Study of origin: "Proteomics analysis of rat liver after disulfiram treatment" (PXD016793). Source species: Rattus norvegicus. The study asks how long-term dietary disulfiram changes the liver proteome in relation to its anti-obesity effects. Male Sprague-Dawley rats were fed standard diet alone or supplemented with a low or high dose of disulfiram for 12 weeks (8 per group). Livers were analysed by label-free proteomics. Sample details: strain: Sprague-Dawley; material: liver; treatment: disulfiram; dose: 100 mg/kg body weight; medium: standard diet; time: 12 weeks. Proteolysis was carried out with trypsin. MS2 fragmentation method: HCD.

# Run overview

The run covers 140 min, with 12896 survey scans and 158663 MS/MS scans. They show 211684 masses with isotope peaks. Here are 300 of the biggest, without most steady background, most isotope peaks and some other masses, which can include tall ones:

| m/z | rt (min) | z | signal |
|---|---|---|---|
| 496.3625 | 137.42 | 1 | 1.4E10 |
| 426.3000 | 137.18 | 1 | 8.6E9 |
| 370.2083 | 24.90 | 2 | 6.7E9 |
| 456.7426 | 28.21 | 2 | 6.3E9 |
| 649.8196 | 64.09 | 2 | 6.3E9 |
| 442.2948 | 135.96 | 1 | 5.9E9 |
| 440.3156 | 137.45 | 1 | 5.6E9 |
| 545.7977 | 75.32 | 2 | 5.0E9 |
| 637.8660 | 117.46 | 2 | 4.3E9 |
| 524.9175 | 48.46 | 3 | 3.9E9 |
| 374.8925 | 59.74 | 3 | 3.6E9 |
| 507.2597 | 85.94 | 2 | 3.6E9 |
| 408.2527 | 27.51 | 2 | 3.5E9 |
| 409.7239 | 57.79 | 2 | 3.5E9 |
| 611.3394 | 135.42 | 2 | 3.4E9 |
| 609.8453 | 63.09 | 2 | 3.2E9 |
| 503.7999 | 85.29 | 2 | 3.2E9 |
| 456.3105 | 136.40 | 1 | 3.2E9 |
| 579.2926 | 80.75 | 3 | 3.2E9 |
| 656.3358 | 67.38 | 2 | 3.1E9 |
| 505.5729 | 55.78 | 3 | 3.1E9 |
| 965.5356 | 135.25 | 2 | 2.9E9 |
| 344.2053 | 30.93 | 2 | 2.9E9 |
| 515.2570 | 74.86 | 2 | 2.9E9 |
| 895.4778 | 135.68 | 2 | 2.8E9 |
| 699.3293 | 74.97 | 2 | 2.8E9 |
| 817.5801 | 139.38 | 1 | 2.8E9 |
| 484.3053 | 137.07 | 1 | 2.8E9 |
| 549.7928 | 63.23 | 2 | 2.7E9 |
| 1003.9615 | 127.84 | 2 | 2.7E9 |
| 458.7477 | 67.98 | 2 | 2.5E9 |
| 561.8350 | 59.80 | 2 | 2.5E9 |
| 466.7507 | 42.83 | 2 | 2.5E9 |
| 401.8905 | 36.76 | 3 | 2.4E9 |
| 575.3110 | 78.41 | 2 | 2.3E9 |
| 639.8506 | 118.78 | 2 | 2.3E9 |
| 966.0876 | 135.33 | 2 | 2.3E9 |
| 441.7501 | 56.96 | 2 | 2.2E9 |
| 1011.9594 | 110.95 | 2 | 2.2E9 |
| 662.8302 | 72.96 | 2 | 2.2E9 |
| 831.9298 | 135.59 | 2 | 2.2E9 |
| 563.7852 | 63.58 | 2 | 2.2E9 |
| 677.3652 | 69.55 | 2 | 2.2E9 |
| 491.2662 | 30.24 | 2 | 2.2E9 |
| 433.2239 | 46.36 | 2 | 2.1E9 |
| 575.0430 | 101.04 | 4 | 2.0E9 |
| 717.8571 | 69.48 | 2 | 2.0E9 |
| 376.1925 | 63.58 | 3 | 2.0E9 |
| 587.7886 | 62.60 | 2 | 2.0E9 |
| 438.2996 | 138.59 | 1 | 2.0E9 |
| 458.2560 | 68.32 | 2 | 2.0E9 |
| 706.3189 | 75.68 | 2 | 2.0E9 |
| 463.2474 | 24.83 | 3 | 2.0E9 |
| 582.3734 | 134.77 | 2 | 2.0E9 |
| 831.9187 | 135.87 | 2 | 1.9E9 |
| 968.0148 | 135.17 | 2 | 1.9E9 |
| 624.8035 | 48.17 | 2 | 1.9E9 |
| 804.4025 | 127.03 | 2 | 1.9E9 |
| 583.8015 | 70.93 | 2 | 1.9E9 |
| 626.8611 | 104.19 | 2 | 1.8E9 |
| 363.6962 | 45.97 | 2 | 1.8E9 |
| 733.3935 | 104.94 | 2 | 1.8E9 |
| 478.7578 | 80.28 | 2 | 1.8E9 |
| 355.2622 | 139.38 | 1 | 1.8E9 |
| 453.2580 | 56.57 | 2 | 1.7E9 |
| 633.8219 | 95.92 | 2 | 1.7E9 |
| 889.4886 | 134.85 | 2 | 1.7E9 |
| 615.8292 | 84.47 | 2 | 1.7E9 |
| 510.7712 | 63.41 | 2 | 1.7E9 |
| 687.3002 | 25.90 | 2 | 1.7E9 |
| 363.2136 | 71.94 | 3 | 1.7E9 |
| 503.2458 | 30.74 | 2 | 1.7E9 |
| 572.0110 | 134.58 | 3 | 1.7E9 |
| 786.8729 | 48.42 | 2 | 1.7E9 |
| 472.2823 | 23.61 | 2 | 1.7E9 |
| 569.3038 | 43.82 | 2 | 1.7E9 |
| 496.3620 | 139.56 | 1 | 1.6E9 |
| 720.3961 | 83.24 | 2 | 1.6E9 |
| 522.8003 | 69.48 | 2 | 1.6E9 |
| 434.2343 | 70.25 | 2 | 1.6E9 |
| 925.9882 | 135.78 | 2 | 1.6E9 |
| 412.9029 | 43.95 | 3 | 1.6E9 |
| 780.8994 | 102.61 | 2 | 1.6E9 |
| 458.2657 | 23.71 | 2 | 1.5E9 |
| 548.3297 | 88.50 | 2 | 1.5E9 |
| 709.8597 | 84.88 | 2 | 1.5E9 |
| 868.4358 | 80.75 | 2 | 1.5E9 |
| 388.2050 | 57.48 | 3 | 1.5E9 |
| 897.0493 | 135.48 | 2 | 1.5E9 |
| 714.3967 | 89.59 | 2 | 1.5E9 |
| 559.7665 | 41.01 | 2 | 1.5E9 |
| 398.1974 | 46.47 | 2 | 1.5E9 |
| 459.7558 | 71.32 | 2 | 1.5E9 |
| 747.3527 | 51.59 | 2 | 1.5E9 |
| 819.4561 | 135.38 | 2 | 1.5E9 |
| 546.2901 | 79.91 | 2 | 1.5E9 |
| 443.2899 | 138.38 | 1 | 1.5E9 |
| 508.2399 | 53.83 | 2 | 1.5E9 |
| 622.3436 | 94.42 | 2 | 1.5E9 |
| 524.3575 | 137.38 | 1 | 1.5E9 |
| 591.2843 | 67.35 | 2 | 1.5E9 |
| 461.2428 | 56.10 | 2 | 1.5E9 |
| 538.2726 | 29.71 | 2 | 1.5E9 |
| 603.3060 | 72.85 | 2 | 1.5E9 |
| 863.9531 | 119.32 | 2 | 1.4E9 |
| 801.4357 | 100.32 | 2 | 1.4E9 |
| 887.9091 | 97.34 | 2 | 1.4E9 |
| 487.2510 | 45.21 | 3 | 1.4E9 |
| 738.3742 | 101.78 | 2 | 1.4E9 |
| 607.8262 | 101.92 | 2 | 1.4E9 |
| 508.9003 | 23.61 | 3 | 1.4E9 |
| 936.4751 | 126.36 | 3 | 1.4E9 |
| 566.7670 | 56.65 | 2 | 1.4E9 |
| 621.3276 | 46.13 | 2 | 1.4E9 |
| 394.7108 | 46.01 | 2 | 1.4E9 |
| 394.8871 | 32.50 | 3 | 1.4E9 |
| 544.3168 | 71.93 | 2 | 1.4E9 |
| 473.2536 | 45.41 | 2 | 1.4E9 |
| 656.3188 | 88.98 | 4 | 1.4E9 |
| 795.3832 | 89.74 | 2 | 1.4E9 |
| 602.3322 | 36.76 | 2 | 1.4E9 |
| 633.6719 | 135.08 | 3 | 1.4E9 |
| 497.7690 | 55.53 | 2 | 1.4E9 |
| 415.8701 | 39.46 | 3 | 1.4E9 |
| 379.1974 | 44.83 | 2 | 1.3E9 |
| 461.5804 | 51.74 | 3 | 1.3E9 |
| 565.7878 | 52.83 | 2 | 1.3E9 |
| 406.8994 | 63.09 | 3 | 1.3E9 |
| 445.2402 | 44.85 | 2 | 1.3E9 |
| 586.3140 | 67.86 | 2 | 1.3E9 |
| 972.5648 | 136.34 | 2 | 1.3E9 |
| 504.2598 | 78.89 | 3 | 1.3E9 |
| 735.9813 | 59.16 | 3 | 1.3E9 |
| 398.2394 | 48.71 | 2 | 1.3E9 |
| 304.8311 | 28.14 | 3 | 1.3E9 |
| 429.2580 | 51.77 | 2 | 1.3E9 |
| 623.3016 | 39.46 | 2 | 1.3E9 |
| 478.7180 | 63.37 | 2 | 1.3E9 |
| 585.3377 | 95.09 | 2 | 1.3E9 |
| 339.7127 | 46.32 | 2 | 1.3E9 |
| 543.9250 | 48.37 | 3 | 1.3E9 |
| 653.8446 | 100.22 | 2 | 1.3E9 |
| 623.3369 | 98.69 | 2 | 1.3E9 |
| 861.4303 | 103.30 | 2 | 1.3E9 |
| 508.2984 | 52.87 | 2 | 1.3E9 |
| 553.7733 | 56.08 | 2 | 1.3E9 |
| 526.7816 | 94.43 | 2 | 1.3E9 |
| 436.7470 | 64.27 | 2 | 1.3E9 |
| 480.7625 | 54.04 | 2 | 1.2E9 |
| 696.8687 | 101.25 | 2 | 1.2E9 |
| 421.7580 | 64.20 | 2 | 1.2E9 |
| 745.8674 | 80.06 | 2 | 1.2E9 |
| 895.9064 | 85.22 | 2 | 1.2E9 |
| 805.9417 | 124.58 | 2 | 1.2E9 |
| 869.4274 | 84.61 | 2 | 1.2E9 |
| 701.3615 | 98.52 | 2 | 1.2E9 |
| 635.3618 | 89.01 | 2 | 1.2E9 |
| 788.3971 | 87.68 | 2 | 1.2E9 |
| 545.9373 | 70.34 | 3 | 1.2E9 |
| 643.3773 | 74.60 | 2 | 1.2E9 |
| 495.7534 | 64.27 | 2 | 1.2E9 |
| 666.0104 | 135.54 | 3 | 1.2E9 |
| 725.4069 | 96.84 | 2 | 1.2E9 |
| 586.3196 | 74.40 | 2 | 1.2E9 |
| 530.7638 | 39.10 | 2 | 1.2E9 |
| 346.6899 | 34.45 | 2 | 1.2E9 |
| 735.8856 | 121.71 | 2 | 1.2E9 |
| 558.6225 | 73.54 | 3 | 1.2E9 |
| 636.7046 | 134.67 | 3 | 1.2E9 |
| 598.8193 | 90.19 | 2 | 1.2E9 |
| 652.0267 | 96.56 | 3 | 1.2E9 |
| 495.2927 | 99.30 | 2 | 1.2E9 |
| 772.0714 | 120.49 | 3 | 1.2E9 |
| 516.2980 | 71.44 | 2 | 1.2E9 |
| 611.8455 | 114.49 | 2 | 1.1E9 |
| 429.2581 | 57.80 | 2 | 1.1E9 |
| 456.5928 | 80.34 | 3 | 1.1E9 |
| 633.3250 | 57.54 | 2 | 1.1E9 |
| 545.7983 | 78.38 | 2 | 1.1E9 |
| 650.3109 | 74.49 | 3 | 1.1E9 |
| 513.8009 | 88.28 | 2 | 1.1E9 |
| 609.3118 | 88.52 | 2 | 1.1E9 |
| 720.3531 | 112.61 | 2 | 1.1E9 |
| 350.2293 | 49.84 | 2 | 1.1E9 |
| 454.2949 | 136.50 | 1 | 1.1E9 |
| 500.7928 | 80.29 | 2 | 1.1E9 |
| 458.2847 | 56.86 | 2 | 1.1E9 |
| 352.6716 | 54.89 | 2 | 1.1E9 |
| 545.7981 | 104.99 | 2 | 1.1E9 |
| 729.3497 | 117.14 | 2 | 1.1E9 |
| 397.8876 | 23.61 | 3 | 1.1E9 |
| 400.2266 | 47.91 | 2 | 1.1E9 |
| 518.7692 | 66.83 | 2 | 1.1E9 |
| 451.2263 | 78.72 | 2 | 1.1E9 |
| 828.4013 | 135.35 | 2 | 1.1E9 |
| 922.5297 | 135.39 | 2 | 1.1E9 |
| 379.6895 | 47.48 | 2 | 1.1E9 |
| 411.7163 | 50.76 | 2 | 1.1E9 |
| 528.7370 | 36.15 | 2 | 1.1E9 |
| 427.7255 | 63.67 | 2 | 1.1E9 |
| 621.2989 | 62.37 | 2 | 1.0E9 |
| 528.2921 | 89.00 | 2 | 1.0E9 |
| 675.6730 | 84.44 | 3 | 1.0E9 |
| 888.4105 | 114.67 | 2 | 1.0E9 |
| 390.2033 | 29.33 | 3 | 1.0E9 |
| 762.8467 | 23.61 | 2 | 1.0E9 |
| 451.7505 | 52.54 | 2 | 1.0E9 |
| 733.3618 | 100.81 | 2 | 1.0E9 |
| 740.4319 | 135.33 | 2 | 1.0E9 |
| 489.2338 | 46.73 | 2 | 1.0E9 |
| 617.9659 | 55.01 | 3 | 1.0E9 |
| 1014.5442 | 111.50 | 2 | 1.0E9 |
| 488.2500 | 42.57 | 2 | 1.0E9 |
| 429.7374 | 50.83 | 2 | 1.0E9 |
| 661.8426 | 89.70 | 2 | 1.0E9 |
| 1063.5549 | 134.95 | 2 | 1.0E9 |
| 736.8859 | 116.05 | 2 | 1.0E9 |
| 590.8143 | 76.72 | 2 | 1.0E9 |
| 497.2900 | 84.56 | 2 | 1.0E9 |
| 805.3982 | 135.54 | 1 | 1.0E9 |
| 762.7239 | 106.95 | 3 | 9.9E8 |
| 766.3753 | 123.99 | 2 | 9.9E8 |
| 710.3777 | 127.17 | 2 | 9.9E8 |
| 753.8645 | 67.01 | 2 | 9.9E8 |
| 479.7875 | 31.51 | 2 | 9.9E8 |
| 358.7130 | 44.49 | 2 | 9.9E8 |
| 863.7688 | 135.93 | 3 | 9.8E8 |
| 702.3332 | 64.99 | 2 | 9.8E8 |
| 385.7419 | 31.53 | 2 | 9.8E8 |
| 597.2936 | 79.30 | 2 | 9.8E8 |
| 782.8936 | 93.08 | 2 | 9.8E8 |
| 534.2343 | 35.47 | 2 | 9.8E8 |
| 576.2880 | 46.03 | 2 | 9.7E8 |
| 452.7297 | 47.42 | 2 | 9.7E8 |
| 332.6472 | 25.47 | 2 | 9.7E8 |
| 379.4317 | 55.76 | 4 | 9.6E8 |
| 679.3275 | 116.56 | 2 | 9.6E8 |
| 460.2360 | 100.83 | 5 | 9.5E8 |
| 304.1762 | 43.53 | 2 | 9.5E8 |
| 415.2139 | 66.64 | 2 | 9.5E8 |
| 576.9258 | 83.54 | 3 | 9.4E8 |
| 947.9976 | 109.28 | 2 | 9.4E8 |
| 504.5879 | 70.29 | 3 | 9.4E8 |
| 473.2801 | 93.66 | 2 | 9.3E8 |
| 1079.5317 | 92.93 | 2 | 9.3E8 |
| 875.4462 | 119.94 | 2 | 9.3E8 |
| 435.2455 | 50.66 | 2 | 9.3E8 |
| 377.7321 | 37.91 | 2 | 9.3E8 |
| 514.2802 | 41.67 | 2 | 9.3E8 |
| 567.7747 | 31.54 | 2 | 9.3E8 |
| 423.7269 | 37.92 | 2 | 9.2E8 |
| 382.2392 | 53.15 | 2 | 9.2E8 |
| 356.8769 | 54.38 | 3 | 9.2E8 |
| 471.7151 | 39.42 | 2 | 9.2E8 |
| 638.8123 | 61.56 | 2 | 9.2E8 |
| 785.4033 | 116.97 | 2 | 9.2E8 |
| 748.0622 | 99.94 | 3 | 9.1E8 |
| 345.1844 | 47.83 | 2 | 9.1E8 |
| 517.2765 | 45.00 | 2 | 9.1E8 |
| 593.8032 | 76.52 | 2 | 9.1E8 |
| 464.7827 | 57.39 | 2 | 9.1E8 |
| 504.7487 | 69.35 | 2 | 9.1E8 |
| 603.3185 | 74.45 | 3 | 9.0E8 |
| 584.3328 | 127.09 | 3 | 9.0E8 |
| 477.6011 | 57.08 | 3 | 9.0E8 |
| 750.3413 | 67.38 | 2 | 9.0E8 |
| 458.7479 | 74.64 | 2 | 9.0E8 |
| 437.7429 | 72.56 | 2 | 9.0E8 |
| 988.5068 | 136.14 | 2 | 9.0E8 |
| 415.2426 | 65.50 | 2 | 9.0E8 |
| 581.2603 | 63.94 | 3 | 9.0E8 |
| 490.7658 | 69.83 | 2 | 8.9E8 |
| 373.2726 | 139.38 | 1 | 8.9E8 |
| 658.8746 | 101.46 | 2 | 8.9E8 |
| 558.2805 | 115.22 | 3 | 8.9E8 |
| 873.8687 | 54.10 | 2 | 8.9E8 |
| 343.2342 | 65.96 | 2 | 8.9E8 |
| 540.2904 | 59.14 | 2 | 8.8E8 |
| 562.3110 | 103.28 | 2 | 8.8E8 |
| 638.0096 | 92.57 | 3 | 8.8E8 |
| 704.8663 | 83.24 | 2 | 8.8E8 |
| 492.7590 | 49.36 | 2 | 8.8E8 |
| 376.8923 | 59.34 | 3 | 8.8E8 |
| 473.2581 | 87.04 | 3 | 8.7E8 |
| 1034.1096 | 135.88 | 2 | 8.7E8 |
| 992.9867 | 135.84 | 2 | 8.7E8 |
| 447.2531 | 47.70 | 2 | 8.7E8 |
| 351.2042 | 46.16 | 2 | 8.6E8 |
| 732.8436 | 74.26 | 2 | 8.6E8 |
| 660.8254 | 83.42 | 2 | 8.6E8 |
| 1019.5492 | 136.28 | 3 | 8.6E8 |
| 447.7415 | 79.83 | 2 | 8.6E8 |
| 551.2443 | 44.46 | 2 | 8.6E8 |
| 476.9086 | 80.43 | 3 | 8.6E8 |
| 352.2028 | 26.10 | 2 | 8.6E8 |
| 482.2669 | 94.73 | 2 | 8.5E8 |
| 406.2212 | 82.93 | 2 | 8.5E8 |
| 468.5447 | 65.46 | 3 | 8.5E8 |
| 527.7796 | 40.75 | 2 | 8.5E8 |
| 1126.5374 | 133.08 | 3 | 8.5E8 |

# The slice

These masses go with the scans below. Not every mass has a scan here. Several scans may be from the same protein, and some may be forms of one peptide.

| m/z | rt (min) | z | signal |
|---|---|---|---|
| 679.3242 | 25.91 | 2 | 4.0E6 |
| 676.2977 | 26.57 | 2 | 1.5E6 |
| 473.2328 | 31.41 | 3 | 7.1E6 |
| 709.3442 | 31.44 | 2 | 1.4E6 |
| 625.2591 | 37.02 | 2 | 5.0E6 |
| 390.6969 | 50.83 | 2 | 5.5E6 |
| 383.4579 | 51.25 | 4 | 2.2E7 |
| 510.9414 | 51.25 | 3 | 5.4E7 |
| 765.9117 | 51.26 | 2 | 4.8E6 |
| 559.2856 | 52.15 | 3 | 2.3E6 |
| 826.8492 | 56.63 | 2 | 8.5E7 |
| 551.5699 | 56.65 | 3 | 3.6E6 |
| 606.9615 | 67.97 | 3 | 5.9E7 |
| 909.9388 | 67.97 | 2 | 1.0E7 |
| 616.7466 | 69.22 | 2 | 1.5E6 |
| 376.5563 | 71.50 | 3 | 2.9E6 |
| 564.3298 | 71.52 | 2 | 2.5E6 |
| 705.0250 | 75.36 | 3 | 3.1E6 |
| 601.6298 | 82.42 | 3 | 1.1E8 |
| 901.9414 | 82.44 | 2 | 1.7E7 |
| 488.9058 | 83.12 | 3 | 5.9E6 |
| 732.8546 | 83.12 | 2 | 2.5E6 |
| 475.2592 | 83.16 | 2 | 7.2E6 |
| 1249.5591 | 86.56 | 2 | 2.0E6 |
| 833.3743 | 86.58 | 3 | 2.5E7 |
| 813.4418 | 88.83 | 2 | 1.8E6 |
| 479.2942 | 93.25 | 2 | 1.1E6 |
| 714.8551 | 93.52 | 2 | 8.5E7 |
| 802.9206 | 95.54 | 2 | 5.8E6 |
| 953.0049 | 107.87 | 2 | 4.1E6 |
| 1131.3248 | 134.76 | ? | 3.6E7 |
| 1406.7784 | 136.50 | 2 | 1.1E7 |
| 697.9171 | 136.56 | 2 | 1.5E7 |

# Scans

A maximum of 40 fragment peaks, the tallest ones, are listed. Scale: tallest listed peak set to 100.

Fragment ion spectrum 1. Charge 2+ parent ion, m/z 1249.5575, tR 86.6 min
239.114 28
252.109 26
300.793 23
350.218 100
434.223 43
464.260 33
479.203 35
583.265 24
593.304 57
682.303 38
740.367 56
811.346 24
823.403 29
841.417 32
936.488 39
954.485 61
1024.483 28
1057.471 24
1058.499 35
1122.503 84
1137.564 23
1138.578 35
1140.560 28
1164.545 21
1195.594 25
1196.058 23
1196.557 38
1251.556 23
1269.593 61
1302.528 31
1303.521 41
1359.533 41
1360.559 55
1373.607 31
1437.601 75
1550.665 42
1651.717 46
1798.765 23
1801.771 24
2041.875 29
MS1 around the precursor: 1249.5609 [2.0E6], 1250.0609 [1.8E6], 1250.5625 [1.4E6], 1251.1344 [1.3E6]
Interpreted peaks: 239.11 [b2], 479.20 [y4], 583.27 [b5], 1024.48 [b9], 1137.56 [b10], 1302.53 [y13], 1303.52 [y13+i], 1359.53 [y14]
Match: THC[Carbamidomethyl]LALQEALGPGPGPTSDDGC[Carbamidomethyl]SR isolated at M+2 - 85%; else something else - 15%
From: PNKD metallo-beta-lactamase domain containing (Pnkd, D3ZXB0)

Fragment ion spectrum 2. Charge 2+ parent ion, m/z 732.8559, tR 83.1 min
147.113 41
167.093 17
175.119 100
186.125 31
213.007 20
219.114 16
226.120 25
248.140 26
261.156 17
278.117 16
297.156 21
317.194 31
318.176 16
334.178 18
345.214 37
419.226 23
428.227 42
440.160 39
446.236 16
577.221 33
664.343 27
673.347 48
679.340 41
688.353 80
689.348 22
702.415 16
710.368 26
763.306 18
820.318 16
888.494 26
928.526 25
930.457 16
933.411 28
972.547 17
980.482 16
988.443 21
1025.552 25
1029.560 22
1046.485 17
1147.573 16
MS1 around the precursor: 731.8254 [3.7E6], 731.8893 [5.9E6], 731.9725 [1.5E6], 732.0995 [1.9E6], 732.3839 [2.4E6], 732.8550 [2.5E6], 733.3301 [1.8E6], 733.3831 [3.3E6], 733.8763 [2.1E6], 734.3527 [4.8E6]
Interpreted peaks: 147.11 [y1], 261.16 [y2], 318.18 [y3], 419.23 [y4], 440.16 [b3], 577.22 [b4], 702.42 [y7], 763.31 [b5], 820.32 [b6], 888.49 [y8], 933.41 [b7], 1025.55 [y9], 1046.49 [b8]
Match: [Acetyl]-MEHHWGLITGNK - 99%
From: von Willebrand factor A domain-containing protein 5A (Vwa5a, Q75WE7)

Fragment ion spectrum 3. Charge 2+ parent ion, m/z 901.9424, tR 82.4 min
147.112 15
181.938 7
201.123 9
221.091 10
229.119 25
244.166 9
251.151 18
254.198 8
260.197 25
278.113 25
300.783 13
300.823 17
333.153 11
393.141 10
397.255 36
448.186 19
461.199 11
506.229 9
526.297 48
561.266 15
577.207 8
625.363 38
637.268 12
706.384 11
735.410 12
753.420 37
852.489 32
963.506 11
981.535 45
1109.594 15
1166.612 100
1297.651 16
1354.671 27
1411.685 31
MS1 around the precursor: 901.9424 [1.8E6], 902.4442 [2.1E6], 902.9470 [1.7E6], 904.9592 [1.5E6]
Interpreted peaks: 147.11 [y1], 201.12 [a2], 221.09 [int. YG], 229.12 [b2], 251.15 [int. HI], 260.20 [y2], 278.11 [int. YGG], 393.14 [int. DYGG], 397.26 [y3], 506.23 [b5], 526.30 [y4], 625.36 [y5], 637.27 [b6], 735.41 [y6-H2O], 753.42 [y6], 852.49 [y7], 981.54 [y8], 1109.59 [y9], 1166.61 [y10], 1297.65 [y11], 1354.67 [y12], 1411.69 [y13]
Match: LDYGGMGQEVQVEHIK - 99%
From: Carboxymethylenebutenolidase homolog (Cmbl, Q7TP52)

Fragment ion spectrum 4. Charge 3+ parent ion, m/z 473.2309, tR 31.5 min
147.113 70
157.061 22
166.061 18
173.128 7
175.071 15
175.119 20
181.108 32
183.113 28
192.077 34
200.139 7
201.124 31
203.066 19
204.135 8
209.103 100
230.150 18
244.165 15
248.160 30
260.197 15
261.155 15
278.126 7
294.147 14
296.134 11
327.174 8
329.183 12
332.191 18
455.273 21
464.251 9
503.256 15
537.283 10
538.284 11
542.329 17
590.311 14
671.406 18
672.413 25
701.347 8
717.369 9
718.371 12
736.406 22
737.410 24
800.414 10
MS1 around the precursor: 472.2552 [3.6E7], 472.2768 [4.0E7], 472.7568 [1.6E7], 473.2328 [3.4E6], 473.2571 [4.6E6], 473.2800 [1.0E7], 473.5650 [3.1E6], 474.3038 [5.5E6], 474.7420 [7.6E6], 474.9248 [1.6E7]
Interpreted peaks: 147.11 [y1], 175.07 [a2], 203.07 [b2], 204.14 [y2], 261.16 [y3], 329.18 [int. AKE], 332.19 [y4], 542.33 [y6], 800.41 [y8]
Match: SDESAKEEPLAGGK - 99%
From: Probable gluconokinase (Idnk, Q32PY9)

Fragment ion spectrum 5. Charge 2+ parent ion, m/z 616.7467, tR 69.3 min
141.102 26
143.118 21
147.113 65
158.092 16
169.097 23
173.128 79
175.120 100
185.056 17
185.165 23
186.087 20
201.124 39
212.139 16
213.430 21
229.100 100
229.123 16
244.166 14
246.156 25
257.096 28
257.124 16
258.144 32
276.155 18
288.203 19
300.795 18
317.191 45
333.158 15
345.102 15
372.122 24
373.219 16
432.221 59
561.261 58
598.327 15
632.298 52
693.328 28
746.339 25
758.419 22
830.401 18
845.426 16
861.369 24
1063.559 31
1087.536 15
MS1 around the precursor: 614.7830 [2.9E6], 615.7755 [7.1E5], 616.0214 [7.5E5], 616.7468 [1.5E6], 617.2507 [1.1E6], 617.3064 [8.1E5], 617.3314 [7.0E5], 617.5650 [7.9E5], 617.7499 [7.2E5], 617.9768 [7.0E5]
Interpreted peaks: 158.09 [y1-NH3], 175.12 [y1], 186.09 [int. NA], 229.10 [a2], 246.16 [y2], 257.10 [b2], 317.19 [y3], 345.10 [int. DDN], 372.12 [b3], 432.22 [y4], 561.26 [y5], 632.30 [y6], 746.34 [y7], 861.37 [y8]
Match: C[Pyro-carbamidomethyl]LDDNAEDAAR - 75%; else something else - 25%
From: Cytochrome c oxidase assembly factor 6 (Coa6, A0ABK0LE58), if the peptide is right

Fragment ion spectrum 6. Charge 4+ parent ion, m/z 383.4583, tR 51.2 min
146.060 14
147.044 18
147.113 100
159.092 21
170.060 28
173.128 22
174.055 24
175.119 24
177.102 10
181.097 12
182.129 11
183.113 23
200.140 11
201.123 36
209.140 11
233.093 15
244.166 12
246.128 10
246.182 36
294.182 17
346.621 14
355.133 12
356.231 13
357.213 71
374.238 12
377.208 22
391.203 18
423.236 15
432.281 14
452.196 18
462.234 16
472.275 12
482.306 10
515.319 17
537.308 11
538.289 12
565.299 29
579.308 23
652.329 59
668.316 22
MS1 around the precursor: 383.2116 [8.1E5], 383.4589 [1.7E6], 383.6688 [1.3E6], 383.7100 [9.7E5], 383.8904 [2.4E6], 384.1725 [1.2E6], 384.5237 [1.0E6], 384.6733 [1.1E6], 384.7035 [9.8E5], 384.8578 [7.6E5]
Interpreted peaks: 147.11 [y1], 246.18 [y2], 356.23 [y3-H2O], 357.21 [y3-NH3], 374.24 [y3], 391.20 [b6^2], 462.23 [b11^3], 668.32 [b5]
Match: LKEHC[Carbamidomethyl]IVNYQVK - 99%
From: Carboxymethylenebutenolidase homolog (Cmbl, Q7TP52)

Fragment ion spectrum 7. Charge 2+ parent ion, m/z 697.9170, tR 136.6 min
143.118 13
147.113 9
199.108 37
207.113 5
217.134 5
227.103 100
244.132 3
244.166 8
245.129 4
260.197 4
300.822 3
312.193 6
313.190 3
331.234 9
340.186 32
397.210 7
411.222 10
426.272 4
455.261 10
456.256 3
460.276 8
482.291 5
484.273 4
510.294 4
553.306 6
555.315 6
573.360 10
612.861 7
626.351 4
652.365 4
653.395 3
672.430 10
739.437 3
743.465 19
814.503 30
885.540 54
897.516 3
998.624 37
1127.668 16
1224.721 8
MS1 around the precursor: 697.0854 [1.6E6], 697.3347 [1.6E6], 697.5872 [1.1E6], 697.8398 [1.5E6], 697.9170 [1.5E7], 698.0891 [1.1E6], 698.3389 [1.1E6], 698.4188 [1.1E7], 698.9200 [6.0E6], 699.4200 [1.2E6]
Interpreted peaks: 143.12 [a2], 147.11 [y1], 199.11 [int. PE-CO], 227.10 [int. PE], 260.20 [y2], 331.23 [y3], 340.19 [int. LPE], 397.21 [b4], 411.22 [int. PEIA], 460.28 [y4], 510.29 [b5], 573.36 [y5], 612.86 [y12^2], 652.37 [b7], 672.43 [y6], 743.47 [y7], 814.50 [y8], 885.54 [y9], 998.62 [y10], 1127.67 [y11], 1224.72 [y12]
Match: GLPEIAAAVLEALK - 99%
From: Probable gluconokinase (Idnk, Q32PY9)

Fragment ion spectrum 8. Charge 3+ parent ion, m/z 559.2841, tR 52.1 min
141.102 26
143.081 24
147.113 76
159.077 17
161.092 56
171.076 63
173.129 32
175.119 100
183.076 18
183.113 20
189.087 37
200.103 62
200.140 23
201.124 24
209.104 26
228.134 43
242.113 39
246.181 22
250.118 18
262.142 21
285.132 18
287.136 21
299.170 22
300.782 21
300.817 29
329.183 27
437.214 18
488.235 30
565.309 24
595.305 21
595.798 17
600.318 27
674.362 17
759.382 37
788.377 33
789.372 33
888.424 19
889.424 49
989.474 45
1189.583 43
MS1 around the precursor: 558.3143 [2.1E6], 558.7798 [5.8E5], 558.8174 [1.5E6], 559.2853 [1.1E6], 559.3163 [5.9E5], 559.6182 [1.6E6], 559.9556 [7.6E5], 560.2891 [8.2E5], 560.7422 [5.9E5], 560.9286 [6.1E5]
Interpreted peaks: 161.09 [a2], 171.08 [b2-H2O], 175.12 [y1], 189.09 [b2], 242.11 [b3-H2O], 287.14 [int. SAQ], 299.17 [int. AQV], 437.21 [y3], 565.31 [y4], 595.31 [y10^2], 759.38 [y6], 888.42 [y7], 989.47 [y8], 1189.58 [y10]
Match: TSAQVSLTEGHKFDR - 99%
From: von Willebrand factor A domain-containing protein 5A (Vwa5a, Q75WE7)

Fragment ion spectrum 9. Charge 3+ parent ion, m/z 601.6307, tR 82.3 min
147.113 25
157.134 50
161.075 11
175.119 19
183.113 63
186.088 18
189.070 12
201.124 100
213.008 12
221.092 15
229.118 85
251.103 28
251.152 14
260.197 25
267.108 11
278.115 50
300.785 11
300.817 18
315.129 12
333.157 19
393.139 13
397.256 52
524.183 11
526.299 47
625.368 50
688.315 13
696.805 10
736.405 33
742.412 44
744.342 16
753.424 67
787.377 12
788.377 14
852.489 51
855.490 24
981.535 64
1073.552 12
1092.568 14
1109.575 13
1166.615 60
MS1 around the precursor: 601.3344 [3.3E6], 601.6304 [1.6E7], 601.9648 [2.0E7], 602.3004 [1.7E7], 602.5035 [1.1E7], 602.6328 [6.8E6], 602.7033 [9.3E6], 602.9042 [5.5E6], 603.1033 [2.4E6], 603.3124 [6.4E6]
Same neutral mass as scan 3, in a different charge state and at about the same time. The peaks in common include scan 3's y2, y3, y4, y5, y6, y7, y8 and y10.
Interpreted peaks: 147.11 [y1], 161.08 [int. GM-CO], 186.09 [int. GQ], 189.07 [int. GM], 201.12 [a2], 221.09 [int. YG], 229.12 [b2], 251.15 [int. HI], 260.20 [y2], 267.11 [int. EH], 278.12 [int. YGG], 315.13 [int. GQE], 393.14 [int. DYGG], 397.26 [y3], 526.30 [y4], 625.37 [y5], 736.41 [y6-NH3], 753.42 [y6], 852.49 [y7], 981.54 [y8], 1092.57 [y9-NH3], 1166.62 [y10]
Match: LDYGGMGQEVQVEHIK - 99%
From: Carboxymethylenebutenolidase homolog (Cmbl, Q7TP52)

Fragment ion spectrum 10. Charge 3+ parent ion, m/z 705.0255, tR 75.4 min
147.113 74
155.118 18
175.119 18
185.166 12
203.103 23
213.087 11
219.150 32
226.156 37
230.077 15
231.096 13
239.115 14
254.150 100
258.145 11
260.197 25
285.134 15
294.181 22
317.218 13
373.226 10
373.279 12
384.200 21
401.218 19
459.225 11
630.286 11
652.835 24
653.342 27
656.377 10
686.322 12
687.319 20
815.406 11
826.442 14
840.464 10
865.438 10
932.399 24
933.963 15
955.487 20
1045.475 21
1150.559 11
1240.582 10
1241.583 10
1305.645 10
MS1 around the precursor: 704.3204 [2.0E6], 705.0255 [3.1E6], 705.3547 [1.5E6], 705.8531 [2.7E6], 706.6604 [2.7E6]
Interpreted peaks: 147.11 [y1], 219.15 [a2], 294.18 [y2], 384.20 [b3], 653.34 [y12^2], 826.44 [y7], 865.44 [b8], 933.96 [y17^2], 955.49 [y8], 1305.65 [y12]
Match: FVHTSVHGVGHEFVQSAFK - 90%
From: Phosphoglucomutase 2 (Pgm2, F7FLB2)

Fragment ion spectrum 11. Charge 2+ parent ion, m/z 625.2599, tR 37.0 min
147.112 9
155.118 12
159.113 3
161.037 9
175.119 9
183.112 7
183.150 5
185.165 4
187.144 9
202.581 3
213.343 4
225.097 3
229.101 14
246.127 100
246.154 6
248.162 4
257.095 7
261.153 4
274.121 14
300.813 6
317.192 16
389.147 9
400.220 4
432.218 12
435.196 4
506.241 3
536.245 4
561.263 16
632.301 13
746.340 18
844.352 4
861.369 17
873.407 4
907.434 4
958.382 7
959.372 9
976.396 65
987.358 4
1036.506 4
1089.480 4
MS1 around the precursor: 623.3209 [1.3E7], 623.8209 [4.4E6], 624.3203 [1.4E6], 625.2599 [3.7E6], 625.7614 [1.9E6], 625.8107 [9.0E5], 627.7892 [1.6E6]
Interpreted peaks: 175.12 [y1], 246.13 [a2], 246.15 [y2], 274.12 [b2], 317.19 [y3], 389.15 [b3], 432.22 [y4], 561.26 [y5], 632.30 [y6], 746.34 [y7], 861.37 [y8], 958.38 [y9-H2O], 959.37 [y9-NH3], 976.40 [y9], 1089.48 [y10]
Match: C[Carbamidomethyl]LDDNAEDAAR - 99%
From: Cytochrome c oxidase assembly factor 6 (Coa6, A0ABK0LE58)

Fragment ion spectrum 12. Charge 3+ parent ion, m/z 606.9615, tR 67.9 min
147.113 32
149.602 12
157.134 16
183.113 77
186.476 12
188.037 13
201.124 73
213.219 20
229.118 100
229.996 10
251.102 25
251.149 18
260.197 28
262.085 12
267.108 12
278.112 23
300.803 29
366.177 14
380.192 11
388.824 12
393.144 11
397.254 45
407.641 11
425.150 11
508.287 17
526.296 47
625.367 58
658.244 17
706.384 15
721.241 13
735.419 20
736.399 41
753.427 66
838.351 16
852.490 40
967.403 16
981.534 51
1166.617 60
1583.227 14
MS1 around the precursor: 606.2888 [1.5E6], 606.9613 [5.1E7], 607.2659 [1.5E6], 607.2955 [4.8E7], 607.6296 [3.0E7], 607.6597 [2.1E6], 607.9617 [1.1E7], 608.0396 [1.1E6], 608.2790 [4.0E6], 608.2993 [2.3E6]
Compared with scan 9, this peptide measures about 15.99 Da heavier. Recurring here: that scan's y2, y3, y4, y5, y6, y7, y8 and y10.
Interpreted peaks: 147.11 [y1], 201.12 [a2], 229.12 [b2], 251.15 [int. HI], 260.20 [y2], 262.09 [int. GGM[Oxidation]], 267.11 [int. EH], 278.11 [int. YGG], 366.18 [int. VEH], 380.19 [int. EHI], 397.25 [y3], 425.15 [int. YGGM[Oxidation]], 508.29 [y4-H2O], 526.30 [y4], 625.37 [y5], 735.42 [y6-H2O], 736.40 [y6-NH3], 753.43 [y6], 838.35 [b8], 852.49 [y7], 981.53 [y8], 1166.62 [y10]
Match: LDYGGM[Oxidation]GQEVQVEHIK - 99%
From: Carboxymethylenebutenolidase homolog (Cmbl, Q7TP52)

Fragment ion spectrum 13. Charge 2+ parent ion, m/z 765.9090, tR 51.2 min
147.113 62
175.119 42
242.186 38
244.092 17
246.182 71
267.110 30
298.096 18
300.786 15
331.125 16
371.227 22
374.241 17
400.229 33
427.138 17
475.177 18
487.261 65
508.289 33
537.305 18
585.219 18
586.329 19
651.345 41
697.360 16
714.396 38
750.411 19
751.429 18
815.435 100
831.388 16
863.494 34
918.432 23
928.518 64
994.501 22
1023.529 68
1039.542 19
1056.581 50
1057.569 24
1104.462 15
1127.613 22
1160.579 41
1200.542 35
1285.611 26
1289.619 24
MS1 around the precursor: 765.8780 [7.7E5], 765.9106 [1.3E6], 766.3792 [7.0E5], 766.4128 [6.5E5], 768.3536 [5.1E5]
Same neutral mass as scan 6, at another charge and at about the same time. Shared peaks include scan 6's y1, y2 and y3.
Interpreted peaks: 147.11 [y1], 242.19 [b2], 246.18 [y2], 267.11 [int. EH], 298.10 [int. HC[Carbamidomethyl]], 371.23 [b3], 374.24 [y3], 427.14 [int. EHC[Carbamidomethyl]], 508.29 [b4], 537.31 [y4], 651.35 [y5], 750.41 [y6], 863.49 [y7], 994.50 [b8], 1023.53 [y8], 1160.58 [y9], 1285.61 [b10], 1289.62 [y10]
Match: LKEHC[Carbamidomethyl]IVNYQVK - 99%
From: Carboxymethylenebutenolidase homolog (Cmbl, Q7TP52)

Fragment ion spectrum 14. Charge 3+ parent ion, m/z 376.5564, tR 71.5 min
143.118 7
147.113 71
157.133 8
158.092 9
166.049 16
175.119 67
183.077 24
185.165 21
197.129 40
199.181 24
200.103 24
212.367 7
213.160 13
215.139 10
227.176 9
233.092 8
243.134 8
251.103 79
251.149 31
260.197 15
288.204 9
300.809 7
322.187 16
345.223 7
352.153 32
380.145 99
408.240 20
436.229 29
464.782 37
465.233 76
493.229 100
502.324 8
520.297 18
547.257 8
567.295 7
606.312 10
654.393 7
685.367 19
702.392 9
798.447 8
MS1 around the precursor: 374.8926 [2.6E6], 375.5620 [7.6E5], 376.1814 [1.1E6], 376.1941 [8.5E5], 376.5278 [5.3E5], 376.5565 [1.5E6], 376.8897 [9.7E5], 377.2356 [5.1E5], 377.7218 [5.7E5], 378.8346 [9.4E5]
Interpreted peaks: 158.09 [y1-NH3], 175.12 [y1], 183.08 [b2-NH3], 200.10 [b2], 408.24 [y6^2], 464.78 [y7^2], 520.30 [y8-NH3^2], 685.37 [y5-NH3], 702.39 [y5], 798.45 [y6-NH3]
Match: AQLLEELRR - 99%
From: PNKD metallo-beta-lactamase domain containing (Pnkd, D3ZXB0)

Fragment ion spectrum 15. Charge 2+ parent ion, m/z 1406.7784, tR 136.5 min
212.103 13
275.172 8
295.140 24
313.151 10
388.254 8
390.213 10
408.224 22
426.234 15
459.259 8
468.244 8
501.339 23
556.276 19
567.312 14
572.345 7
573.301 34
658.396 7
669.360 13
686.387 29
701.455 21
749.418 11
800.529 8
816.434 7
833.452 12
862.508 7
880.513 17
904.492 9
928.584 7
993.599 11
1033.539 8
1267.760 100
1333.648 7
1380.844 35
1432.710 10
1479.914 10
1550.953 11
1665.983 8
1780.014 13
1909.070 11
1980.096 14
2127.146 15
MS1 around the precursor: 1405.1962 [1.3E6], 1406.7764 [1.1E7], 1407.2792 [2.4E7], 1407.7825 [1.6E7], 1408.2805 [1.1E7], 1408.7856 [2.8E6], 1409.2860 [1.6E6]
Interpreted peaks: 212.10 [b2], 275.17 [y2], 295.14 [b3-H2O], 313.15 [b3], 388.25 [y3], 408.22 [b4-H2O], 426.23 [b4], 459.26 [int. PTLF], 468.24 [int. PLEQ], 501.34 [y4], 556.28 [b5-NH3], 567.31 [int. PLEQV], 572.35 [int. PTLFI], 573.30 [b5], 658.40 [a6], 669.36 [b6-NH3], 686.39 [b6], 701.46 [y6], 800.53 [y7], 816.43 [b7-NH3], 833.45 [b7], 904.49 [b8], 928.58 [y8], 1033.54 [b9], 1267.76 [y11], 1333.65 [b12], 1380.84 [y12], 1432.71 [b13], 1479.91 [y13], 1550.95 [y14], 1665.98 [y15], 1780.01 [y16], 1909.07 [y17], 1980.10 [y18], 2127.15 [y19]
Match: NPTLFIFAENDAVIPLEQVSILIQK - 99%
From: Carboxymethylenebutenolidase homolog (Cmbl, Q7TP52)

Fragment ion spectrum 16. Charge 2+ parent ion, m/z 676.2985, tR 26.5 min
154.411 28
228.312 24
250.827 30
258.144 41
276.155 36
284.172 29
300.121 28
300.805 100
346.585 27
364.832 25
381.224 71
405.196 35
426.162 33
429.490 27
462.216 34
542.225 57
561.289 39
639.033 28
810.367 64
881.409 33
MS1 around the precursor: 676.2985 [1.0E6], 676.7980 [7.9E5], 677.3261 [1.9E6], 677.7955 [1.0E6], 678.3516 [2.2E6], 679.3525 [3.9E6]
Interpreted peaks: 284.17 [y2], 300.12 [b3], 381.22 [y3], 542.23 [b6], 810.37 [y7], 881.41 [y8]
Match: [Gln->pyro-Glu]-QSTGNADQDAPHK - 90%
From: Protein O-mannosyl-transferase TMTC3 (Tmtc3, A6IG92)

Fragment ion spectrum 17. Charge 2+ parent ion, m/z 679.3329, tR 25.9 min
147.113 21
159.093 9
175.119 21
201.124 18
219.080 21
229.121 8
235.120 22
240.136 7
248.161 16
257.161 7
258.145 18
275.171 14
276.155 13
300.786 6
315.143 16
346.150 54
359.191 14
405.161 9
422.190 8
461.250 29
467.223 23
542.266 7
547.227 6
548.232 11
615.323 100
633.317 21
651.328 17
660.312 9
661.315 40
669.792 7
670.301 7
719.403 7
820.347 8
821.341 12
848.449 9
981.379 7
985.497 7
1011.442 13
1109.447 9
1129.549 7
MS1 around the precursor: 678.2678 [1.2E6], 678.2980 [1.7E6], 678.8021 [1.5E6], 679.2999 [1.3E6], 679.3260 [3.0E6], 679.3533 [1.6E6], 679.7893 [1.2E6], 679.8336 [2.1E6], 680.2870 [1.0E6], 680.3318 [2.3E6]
Interpreted peaks: 147.11 [y1], 201.12 [a2], 229.12 [b2], 258.15 [a3], 276.16 [y2], 719.40 [y6], 985.50 [y8], 1129.55 [y10]
Match: DLGSHEVSKEEK - 99%
From: von Willebrand factor A domain-containing protein 5A (Vwa5a, Q75WE7)

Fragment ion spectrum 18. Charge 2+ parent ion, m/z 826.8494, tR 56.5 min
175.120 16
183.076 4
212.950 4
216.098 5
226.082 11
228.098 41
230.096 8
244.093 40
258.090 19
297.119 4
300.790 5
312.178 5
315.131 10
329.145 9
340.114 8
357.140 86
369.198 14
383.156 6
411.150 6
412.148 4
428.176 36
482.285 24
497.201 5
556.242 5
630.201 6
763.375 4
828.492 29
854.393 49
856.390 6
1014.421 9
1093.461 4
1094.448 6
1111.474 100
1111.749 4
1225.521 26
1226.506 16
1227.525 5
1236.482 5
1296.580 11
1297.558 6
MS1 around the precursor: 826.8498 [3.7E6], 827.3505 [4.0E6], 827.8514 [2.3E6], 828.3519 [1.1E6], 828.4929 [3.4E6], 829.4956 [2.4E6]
Interpreted peaks: 175.12 [y1], 216.10 [int. NE-CO], 226.08 [int. NE-H2O], 228.10 [b2], 230.10 [int. PC[Carbamidomethyl]-CO], 244.09 [int. NE], 258.09 [int. PC[Carbamidomethyl]], 297.12 [int. NEA-H2O], 312.18 [y2], 315.13 [int. NEA], 329.15 [a3], 340.11 [b3-NH3], 357.14 [b3], 369.20 [y3], 411.15 [b4-NH3], 428.18 [b4], 482.29 [y4], 556.24 [y9^2], 630.20 [int. PC[Carbamidomethyl]PC[Carbamidomethyl]D], 854.39 [y7], 1014.42 [y8], 1093.46 [y9-H2O], 1094.45 [y9-NH3], 1111.47 [y9], 1225.52 [y10]
Match: [Acetyl]-ANEANPC[Carbamidomethyl]PC[Carbamidomethyl]DIGHR - 99%
From: Carboxymethylenebutenolidase homolog (Cmbl, Q7TP52)

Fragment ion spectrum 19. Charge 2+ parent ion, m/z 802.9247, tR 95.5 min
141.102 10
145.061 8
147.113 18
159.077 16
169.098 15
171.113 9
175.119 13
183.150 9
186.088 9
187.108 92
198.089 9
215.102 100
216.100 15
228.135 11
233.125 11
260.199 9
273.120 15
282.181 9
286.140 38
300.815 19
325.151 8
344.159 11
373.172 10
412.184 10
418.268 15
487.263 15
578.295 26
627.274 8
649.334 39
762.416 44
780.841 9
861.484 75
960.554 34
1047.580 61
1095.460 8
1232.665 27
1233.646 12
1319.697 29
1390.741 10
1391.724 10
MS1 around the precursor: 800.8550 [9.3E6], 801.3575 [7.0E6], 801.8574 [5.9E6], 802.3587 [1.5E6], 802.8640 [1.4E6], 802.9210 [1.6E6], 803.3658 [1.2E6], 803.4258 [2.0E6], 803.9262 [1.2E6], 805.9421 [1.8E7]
Interpreted peaks: 145.06 [int. SG], 147.11 [y1], 159.08 [int. AS], 171.11 [int. VA], 186.09 [int. GQ], 187.11 [a2], 215.10 [b2], 260.20 [y2], 273.12 [int. SGQ], 286.14 [b3], 373.17 [b4], 412.18 [b5-H2O], 418.27 [y4], 578.30 [y5], 627.27 [b7-H2O], 649.33 [y6], 762.42 [y7], 861.48 [y8], 960.55 [y9], 1047.58 [y10], 1232.67 [y12], 1319.70 [y13], 1390.74 [y14]
Match: DVASGQSVVLAC[Carbamidomethyl]SALK - 90%
From: Probable gluconokinase (Idnk, Q32PY9)

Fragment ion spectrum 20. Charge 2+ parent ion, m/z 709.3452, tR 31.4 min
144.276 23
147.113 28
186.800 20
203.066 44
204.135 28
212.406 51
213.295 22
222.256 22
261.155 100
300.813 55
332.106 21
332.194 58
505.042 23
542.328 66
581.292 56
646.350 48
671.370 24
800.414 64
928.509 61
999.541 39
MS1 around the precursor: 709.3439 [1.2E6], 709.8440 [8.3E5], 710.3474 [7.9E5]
Same neutral mass as scan 4, at another charge and at about the same time. The peaks in common include scan 4's b2, y1, y2, y3, y4, y6 and y8.
Interpreted peaks: 147.11 [y1], 203.07 [b2], 204.14 [y2], 261.16 [y3], 332.11 [b3], 332.19 [y4], 542.33 [y6], 671.37 [y7], 800.41 [y8], 928.51 [y9], 999.54 [y10]
Match: SDESAKEEPLAGGK - 99%
From: Probable gluconokinase (Idnk, Q32PY9)

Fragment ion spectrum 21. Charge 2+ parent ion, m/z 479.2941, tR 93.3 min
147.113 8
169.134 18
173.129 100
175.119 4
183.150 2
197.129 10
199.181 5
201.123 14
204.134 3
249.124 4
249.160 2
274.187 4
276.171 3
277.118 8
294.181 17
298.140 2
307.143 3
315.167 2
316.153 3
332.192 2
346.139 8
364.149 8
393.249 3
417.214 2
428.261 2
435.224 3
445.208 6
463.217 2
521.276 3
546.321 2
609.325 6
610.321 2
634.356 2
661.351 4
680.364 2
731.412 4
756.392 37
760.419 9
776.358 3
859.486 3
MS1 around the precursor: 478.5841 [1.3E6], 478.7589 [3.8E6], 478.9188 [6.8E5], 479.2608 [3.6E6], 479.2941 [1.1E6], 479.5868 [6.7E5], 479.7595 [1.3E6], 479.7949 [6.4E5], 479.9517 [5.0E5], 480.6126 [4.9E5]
Interpreted peaks: 147.11 [y1], 199.18 [a2], 307.14 [y2], 521.28 [y4], 634.36 [y5], 731.41 [y6]
Match: ILPLTIC[Carbamidomethyl]K - 90%
From: Complement component C7 (C7, A0ABK0M8W6)

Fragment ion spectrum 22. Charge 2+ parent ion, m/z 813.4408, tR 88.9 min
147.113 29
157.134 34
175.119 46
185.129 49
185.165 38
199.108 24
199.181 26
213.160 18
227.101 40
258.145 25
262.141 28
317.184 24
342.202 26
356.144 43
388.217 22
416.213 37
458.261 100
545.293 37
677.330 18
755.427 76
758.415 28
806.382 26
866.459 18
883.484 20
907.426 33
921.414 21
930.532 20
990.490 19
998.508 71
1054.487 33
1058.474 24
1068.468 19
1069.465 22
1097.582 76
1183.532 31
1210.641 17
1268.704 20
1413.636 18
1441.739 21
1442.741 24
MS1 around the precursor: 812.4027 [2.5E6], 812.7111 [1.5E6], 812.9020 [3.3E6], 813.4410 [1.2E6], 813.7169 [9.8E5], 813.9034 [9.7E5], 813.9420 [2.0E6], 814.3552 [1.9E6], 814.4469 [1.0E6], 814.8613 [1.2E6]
Interpreted peaks: 147.11 [y1], 157.13 [a2], 185.13 [b2], 185.17 [int. IV-CO], 213.16 [int. IV], 258.15 [int. SGI], 262.14 [y2], 388.22 [a5], 416.21 [b5], 458.26 [y4], 545.29 [y5], 755.43 [y7], 866.46 [y8-NH3], 883.48 [y8], 998.51 [y9], 1097.58 [y10], 1441.74 [y14], 1442.74 [y14+i]
Match: IASSGIVDQPLSPVDK - 99%
From: Protein O-mannosyl-transferase TMTC3 (Tmtc3, A6IG92)

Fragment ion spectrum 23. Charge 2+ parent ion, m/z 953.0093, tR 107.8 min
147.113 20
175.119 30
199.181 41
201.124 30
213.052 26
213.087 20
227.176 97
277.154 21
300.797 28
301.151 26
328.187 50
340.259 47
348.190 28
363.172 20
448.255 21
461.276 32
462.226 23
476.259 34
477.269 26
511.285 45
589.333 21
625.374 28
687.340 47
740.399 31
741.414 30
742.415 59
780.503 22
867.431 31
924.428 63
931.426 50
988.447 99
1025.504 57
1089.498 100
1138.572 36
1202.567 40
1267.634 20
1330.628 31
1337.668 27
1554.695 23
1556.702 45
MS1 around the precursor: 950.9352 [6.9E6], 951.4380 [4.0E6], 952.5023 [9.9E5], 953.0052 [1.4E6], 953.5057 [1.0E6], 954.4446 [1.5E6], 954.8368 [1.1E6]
Interpreted peaks: 175.12 [y1], 199.18 [a2], 227.18 [b2], 340.26 [b3], 348.19 [int. IYA], 461.28 [int. IIYA], 462.23 [y4], 687.34 [y6], 867.43 [y8-CH4SO], 931.43 [y8], 988.45 [y9], 1025.50 [y10-CH4SO], 1089.50 [y10], 1202.57 [y11], 1330.63 [y12], 1337.67 [y13-CH4SO]
Match: LIIYAQLTGPM[Oxidation]PQAESR isolated at M+1 - 80%; else LIIYAQLTGP[Oxidation]MPQAESR isolated at M+1 - 10%
Same sequence; the site is what is uncertain.
From: von Willebrand factor A domain-containing protein 5A (Vwa5a, Q75WE7)

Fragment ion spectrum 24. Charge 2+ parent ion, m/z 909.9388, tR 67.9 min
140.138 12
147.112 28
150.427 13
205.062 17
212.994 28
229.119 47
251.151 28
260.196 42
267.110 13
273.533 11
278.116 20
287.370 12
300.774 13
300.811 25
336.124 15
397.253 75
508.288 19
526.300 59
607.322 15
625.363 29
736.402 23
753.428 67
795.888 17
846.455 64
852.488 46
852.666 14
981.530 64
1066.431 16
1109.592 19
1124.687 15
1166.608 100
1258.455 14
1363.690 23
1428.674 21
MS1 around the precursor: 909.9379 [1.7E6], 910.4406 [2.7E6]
The same neutral mass as scan 12, in a different charge state and at about the same time. The peaks in common include scan 12's y2, y3, y4, y5, y6, y7, y8 and y10.
Interpreted peaks: 147.11 [y1], 205.06 [int. GM[Oxidation]], 229.12 [b2], 251.15 [int. HI], 260.20 [y2], 267.11 [int. EH], 397.25 [y3], 508.29 [y4-H2O], 526.30 [y4], 625.36 [y5], 736.40 [y6-NH3], 753.43 [y6], 795.89 [y14^2], 852.49 [y7], 981.53 [y8], 1066.43 [b10], 1109.59 [y9], 1166.61 [y10], 1363.69 [y13-CH4SO]
Match: LDYGGM[Oxidation]GQEVQVEHIK - 99%
From: Carboxymethylenebutenolidase homolog (Cmbl, Q7TP52)

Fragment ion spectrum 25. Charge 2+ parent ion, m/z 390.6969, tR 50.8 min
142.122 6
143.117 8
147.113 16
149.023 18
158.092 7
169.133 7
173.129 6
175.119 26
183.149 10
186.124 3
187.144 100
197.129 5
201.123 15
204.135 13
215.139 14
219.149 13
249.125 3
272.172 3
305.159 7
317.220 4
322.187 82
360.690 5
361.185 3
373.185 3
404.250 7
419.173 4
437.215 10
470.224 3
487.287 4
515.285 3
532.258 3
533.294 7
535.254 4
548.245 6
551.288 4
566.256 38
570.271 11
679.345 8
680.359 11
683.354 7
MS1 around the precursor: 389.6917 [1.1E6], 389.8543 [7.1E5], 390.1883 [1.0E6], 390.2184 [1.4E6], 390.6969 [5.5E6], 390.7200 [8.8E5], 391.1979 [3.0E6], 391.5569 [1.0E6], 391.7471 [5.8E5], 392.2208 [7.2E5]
Interpreted peaks: 147.11 [y1], 186.12 [y2-H2O], 204.14 [y2], 317.22 [y3], 404.25 [y4], 487.29 [y5-CH4SO], 551.29 [y5], 679.35 [y6]
Match: TQM[Oxidation]SLGK - 90%
From: Mitogen-activated protein kinase kinase kinase 13 (Map3k13, F7FMK8)

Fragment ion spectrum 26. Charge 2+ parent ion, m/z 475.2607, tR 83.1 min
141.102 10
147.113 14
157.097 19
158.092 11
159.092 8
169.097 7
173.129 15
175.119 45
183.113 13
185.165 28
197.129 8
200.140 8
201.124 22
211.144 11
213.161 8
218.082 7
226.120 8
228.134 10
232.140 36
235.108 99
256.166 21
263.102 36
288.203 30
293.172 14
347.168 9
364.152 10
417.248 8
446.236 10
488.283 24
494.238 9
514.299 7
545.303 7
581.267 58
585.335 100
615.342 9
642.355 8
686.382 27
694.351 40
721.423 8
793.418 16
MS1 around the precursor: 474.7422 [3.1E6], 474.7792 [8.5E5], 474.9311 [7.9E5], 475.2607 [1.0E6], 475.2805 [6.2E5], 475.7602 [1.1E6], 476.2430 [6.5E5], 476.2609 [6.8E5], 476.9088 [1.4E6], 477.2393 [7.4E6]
Interpreted peaks: 157.10 [b2], 158.09 [y1-NH3], 173.13 [int. IS-CO], 175.12 [y1], 183.11 [int. IS-H2O], 185.17 [int. VI-CO], 201.12 [int. IS], 213.16 [int. VI], 232.14 [y2], 235.11 [int. SF], 256.17 [b3], 347.17 [y3], 494.24 [y4], 581.27 [y5], 585.34 [b6-H2O], 694.35 [y6], 793.42 [y7]
Match: GVVISFDGR - 99%
From: Phosphoglucomutase 2 (Pgm2, F7FLB2)
Further peaks fit a co-eluting peptide: DFTPAELR/2 at m/z 474.74, with 263.10 [b2], 288.20 [y2], 364.15 [b3], 417.25 [y3], 488.28 [y4], 686.38 [y6]

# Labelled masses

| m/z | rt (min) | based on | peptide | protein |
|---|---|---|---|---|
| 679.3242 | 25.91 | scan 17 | DLGSHEVSKEEK | Vwa5a |
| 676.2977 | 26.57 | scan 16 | [Gln->pyro-Glu]-QSTGNADQDAPHK | Tmtc3 |
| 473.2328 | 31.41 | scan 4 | SDESAKEEPLAGGK | Idnk |
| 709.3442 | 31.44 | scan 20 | SDESAKEEPLAGGK | Idnk |
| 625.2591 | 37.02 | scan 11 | C[Carbamidomethyl]LDDNAEDAAR | Coa6 |
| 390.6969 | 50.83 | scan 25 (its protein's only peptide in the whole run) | TQM[Oxidation]SLGK | Map3k13 (rests on one peptide) |
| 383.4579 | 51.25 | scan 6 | LKEHC[Carbamidomethyl]IVNYQVK | Cmbl |
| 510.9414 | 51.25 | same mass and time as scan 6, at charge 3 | LKEHC[Carbamidomethyl]IVNYQVK | Cmbl |
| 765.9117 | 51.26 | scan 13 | LKEHC[Carbamidomethyl]IVNYQVK | Cmbl |
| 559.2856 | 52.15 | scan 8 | TSAQVSLTEGHKFDR | Vwa5a |
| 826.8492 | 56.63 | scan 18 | [Acetyl]-ANEANPC[Carbamidomethyl]PC[Carbamidomethyl]DIGHR | Cmbl |
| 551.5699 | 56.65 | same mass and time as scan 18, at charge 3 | [Acetyl]-ANEANPC[Carbamidomethyl]PC[Carbamidomethyl]DIGHR | Cmbl |
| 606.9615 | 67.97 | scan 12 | LDYGGM[Oxidation]GQEVQVEHIK | Cmbl |
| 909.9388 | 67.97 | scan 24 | LDYGGM[Oxidation]GQEVQVEHIK | Cmbl |
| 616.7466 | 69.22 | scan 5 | C[Pyro-carbamidomethyl]LDDNAEDAAR (uncertain) | Coa6, if the peptide is right |
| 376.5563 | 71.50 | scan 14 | AQLLEELRR | Pnkd |
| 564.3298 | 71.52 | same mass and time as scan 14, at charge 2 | AQLLEELRR | Pnkd |
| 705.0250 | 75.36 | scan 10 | FVHTSVHGVGHEFVQSAFK | Pgm2 |
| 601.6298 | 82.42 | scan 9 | LDYGGMGQEVQVEHIK | Cmbl |
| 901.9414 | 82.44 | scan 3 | LDYGGMGQEVQVEHIK | Cmbl |
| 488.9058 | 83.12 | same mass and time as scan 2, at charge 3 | [Acetyl]-MEHHWGLITGNK | Vwa5a |
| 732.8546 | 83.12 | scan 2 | [Acetyl]-MEHHWGLITGNK | Vwa5a |
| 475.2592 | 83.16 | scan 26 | GVVISFDGR | Pgm2 |
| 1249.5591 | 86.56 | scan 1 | THC[Carbamidomethyl]LALQEALGPGPGPTSDDGC[Carbamidomethyl]SR isolated at M+2 | Pnkd |
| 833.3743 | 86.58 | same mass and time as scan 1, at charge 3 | THC[Carbamidomethyl]LALQEALGPGPGPTSDDGC[Carbamidomethyl]SR isolated at M+2 | Pnkd |
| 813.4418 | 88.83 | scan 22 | IASSGIVDQPLSPVDK | Tmtc3 |
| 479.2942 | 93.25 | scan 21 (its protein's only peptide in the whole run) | ILPLTIC[Carbamidomethyl]K | Complement component C7 (A0ABK0M8W6) (rests on one peptide) |
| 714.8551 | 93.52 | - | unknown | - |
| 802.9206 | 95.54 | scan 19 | DVASGQSVVLAC[Carbamidomethyl]SALK | Idnk |
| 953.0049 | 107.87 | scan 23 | LIIYAQLTGPM[Oxidation]PQAESR isolated at M+1 (site uncertain) | Vwa5a |
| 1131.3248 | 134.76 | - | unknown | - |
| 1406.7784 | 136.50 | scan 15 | NPTLFIFAENDAVIPLEQVSILIQK | Cmbl |
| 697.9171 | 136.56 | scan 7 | GLPEIAAAVLEALK | Idnk |

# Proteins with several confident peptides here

- Scans 1 and 14: 2 peptides of PNKD metallo-beta-lactamase domain containing (Pnkd, D3ZXB0). These scans cover residues 384-416 of its 424 residues.
- Scans 2, 8, 17 and 23: 4 peptides of von Willebrand factor A domain-containing protein 5A (Vwa5a, Q75WE7). These scans cover residues 1-12, 212-226, 497-513 and 558-569 of its 822 residues.
- Scans 3, 6, 9, 12, 13, 15, 18 and 24: 4 peptides of Carboxymethylenebutenolidase homolog (Cmbl, Q7TP52). These scans cover residues 2-31 and 169-205 of its 245 residues.
- Scans 4, 7, 19 and 20: 3 peptides of Probable gluconokinase (Idnk, Q32PY9). These scans cover residues 72-87, 105-118 and 172-185 of its 185 residues.
- Scans 10 and 26: 2 peptides of Phosphoglucomutase 2 (Pgm2, F7FLB2). These scans cover residues 131-139 and 281-299 of its 643 residues.
- Scans 16 and 22: 2 peptides of Protein O-mannosyl-transferase TMTC3 (Tmtc3, A6IG92). These scans cover residues 823-838 and 879-891 of its 920 residues.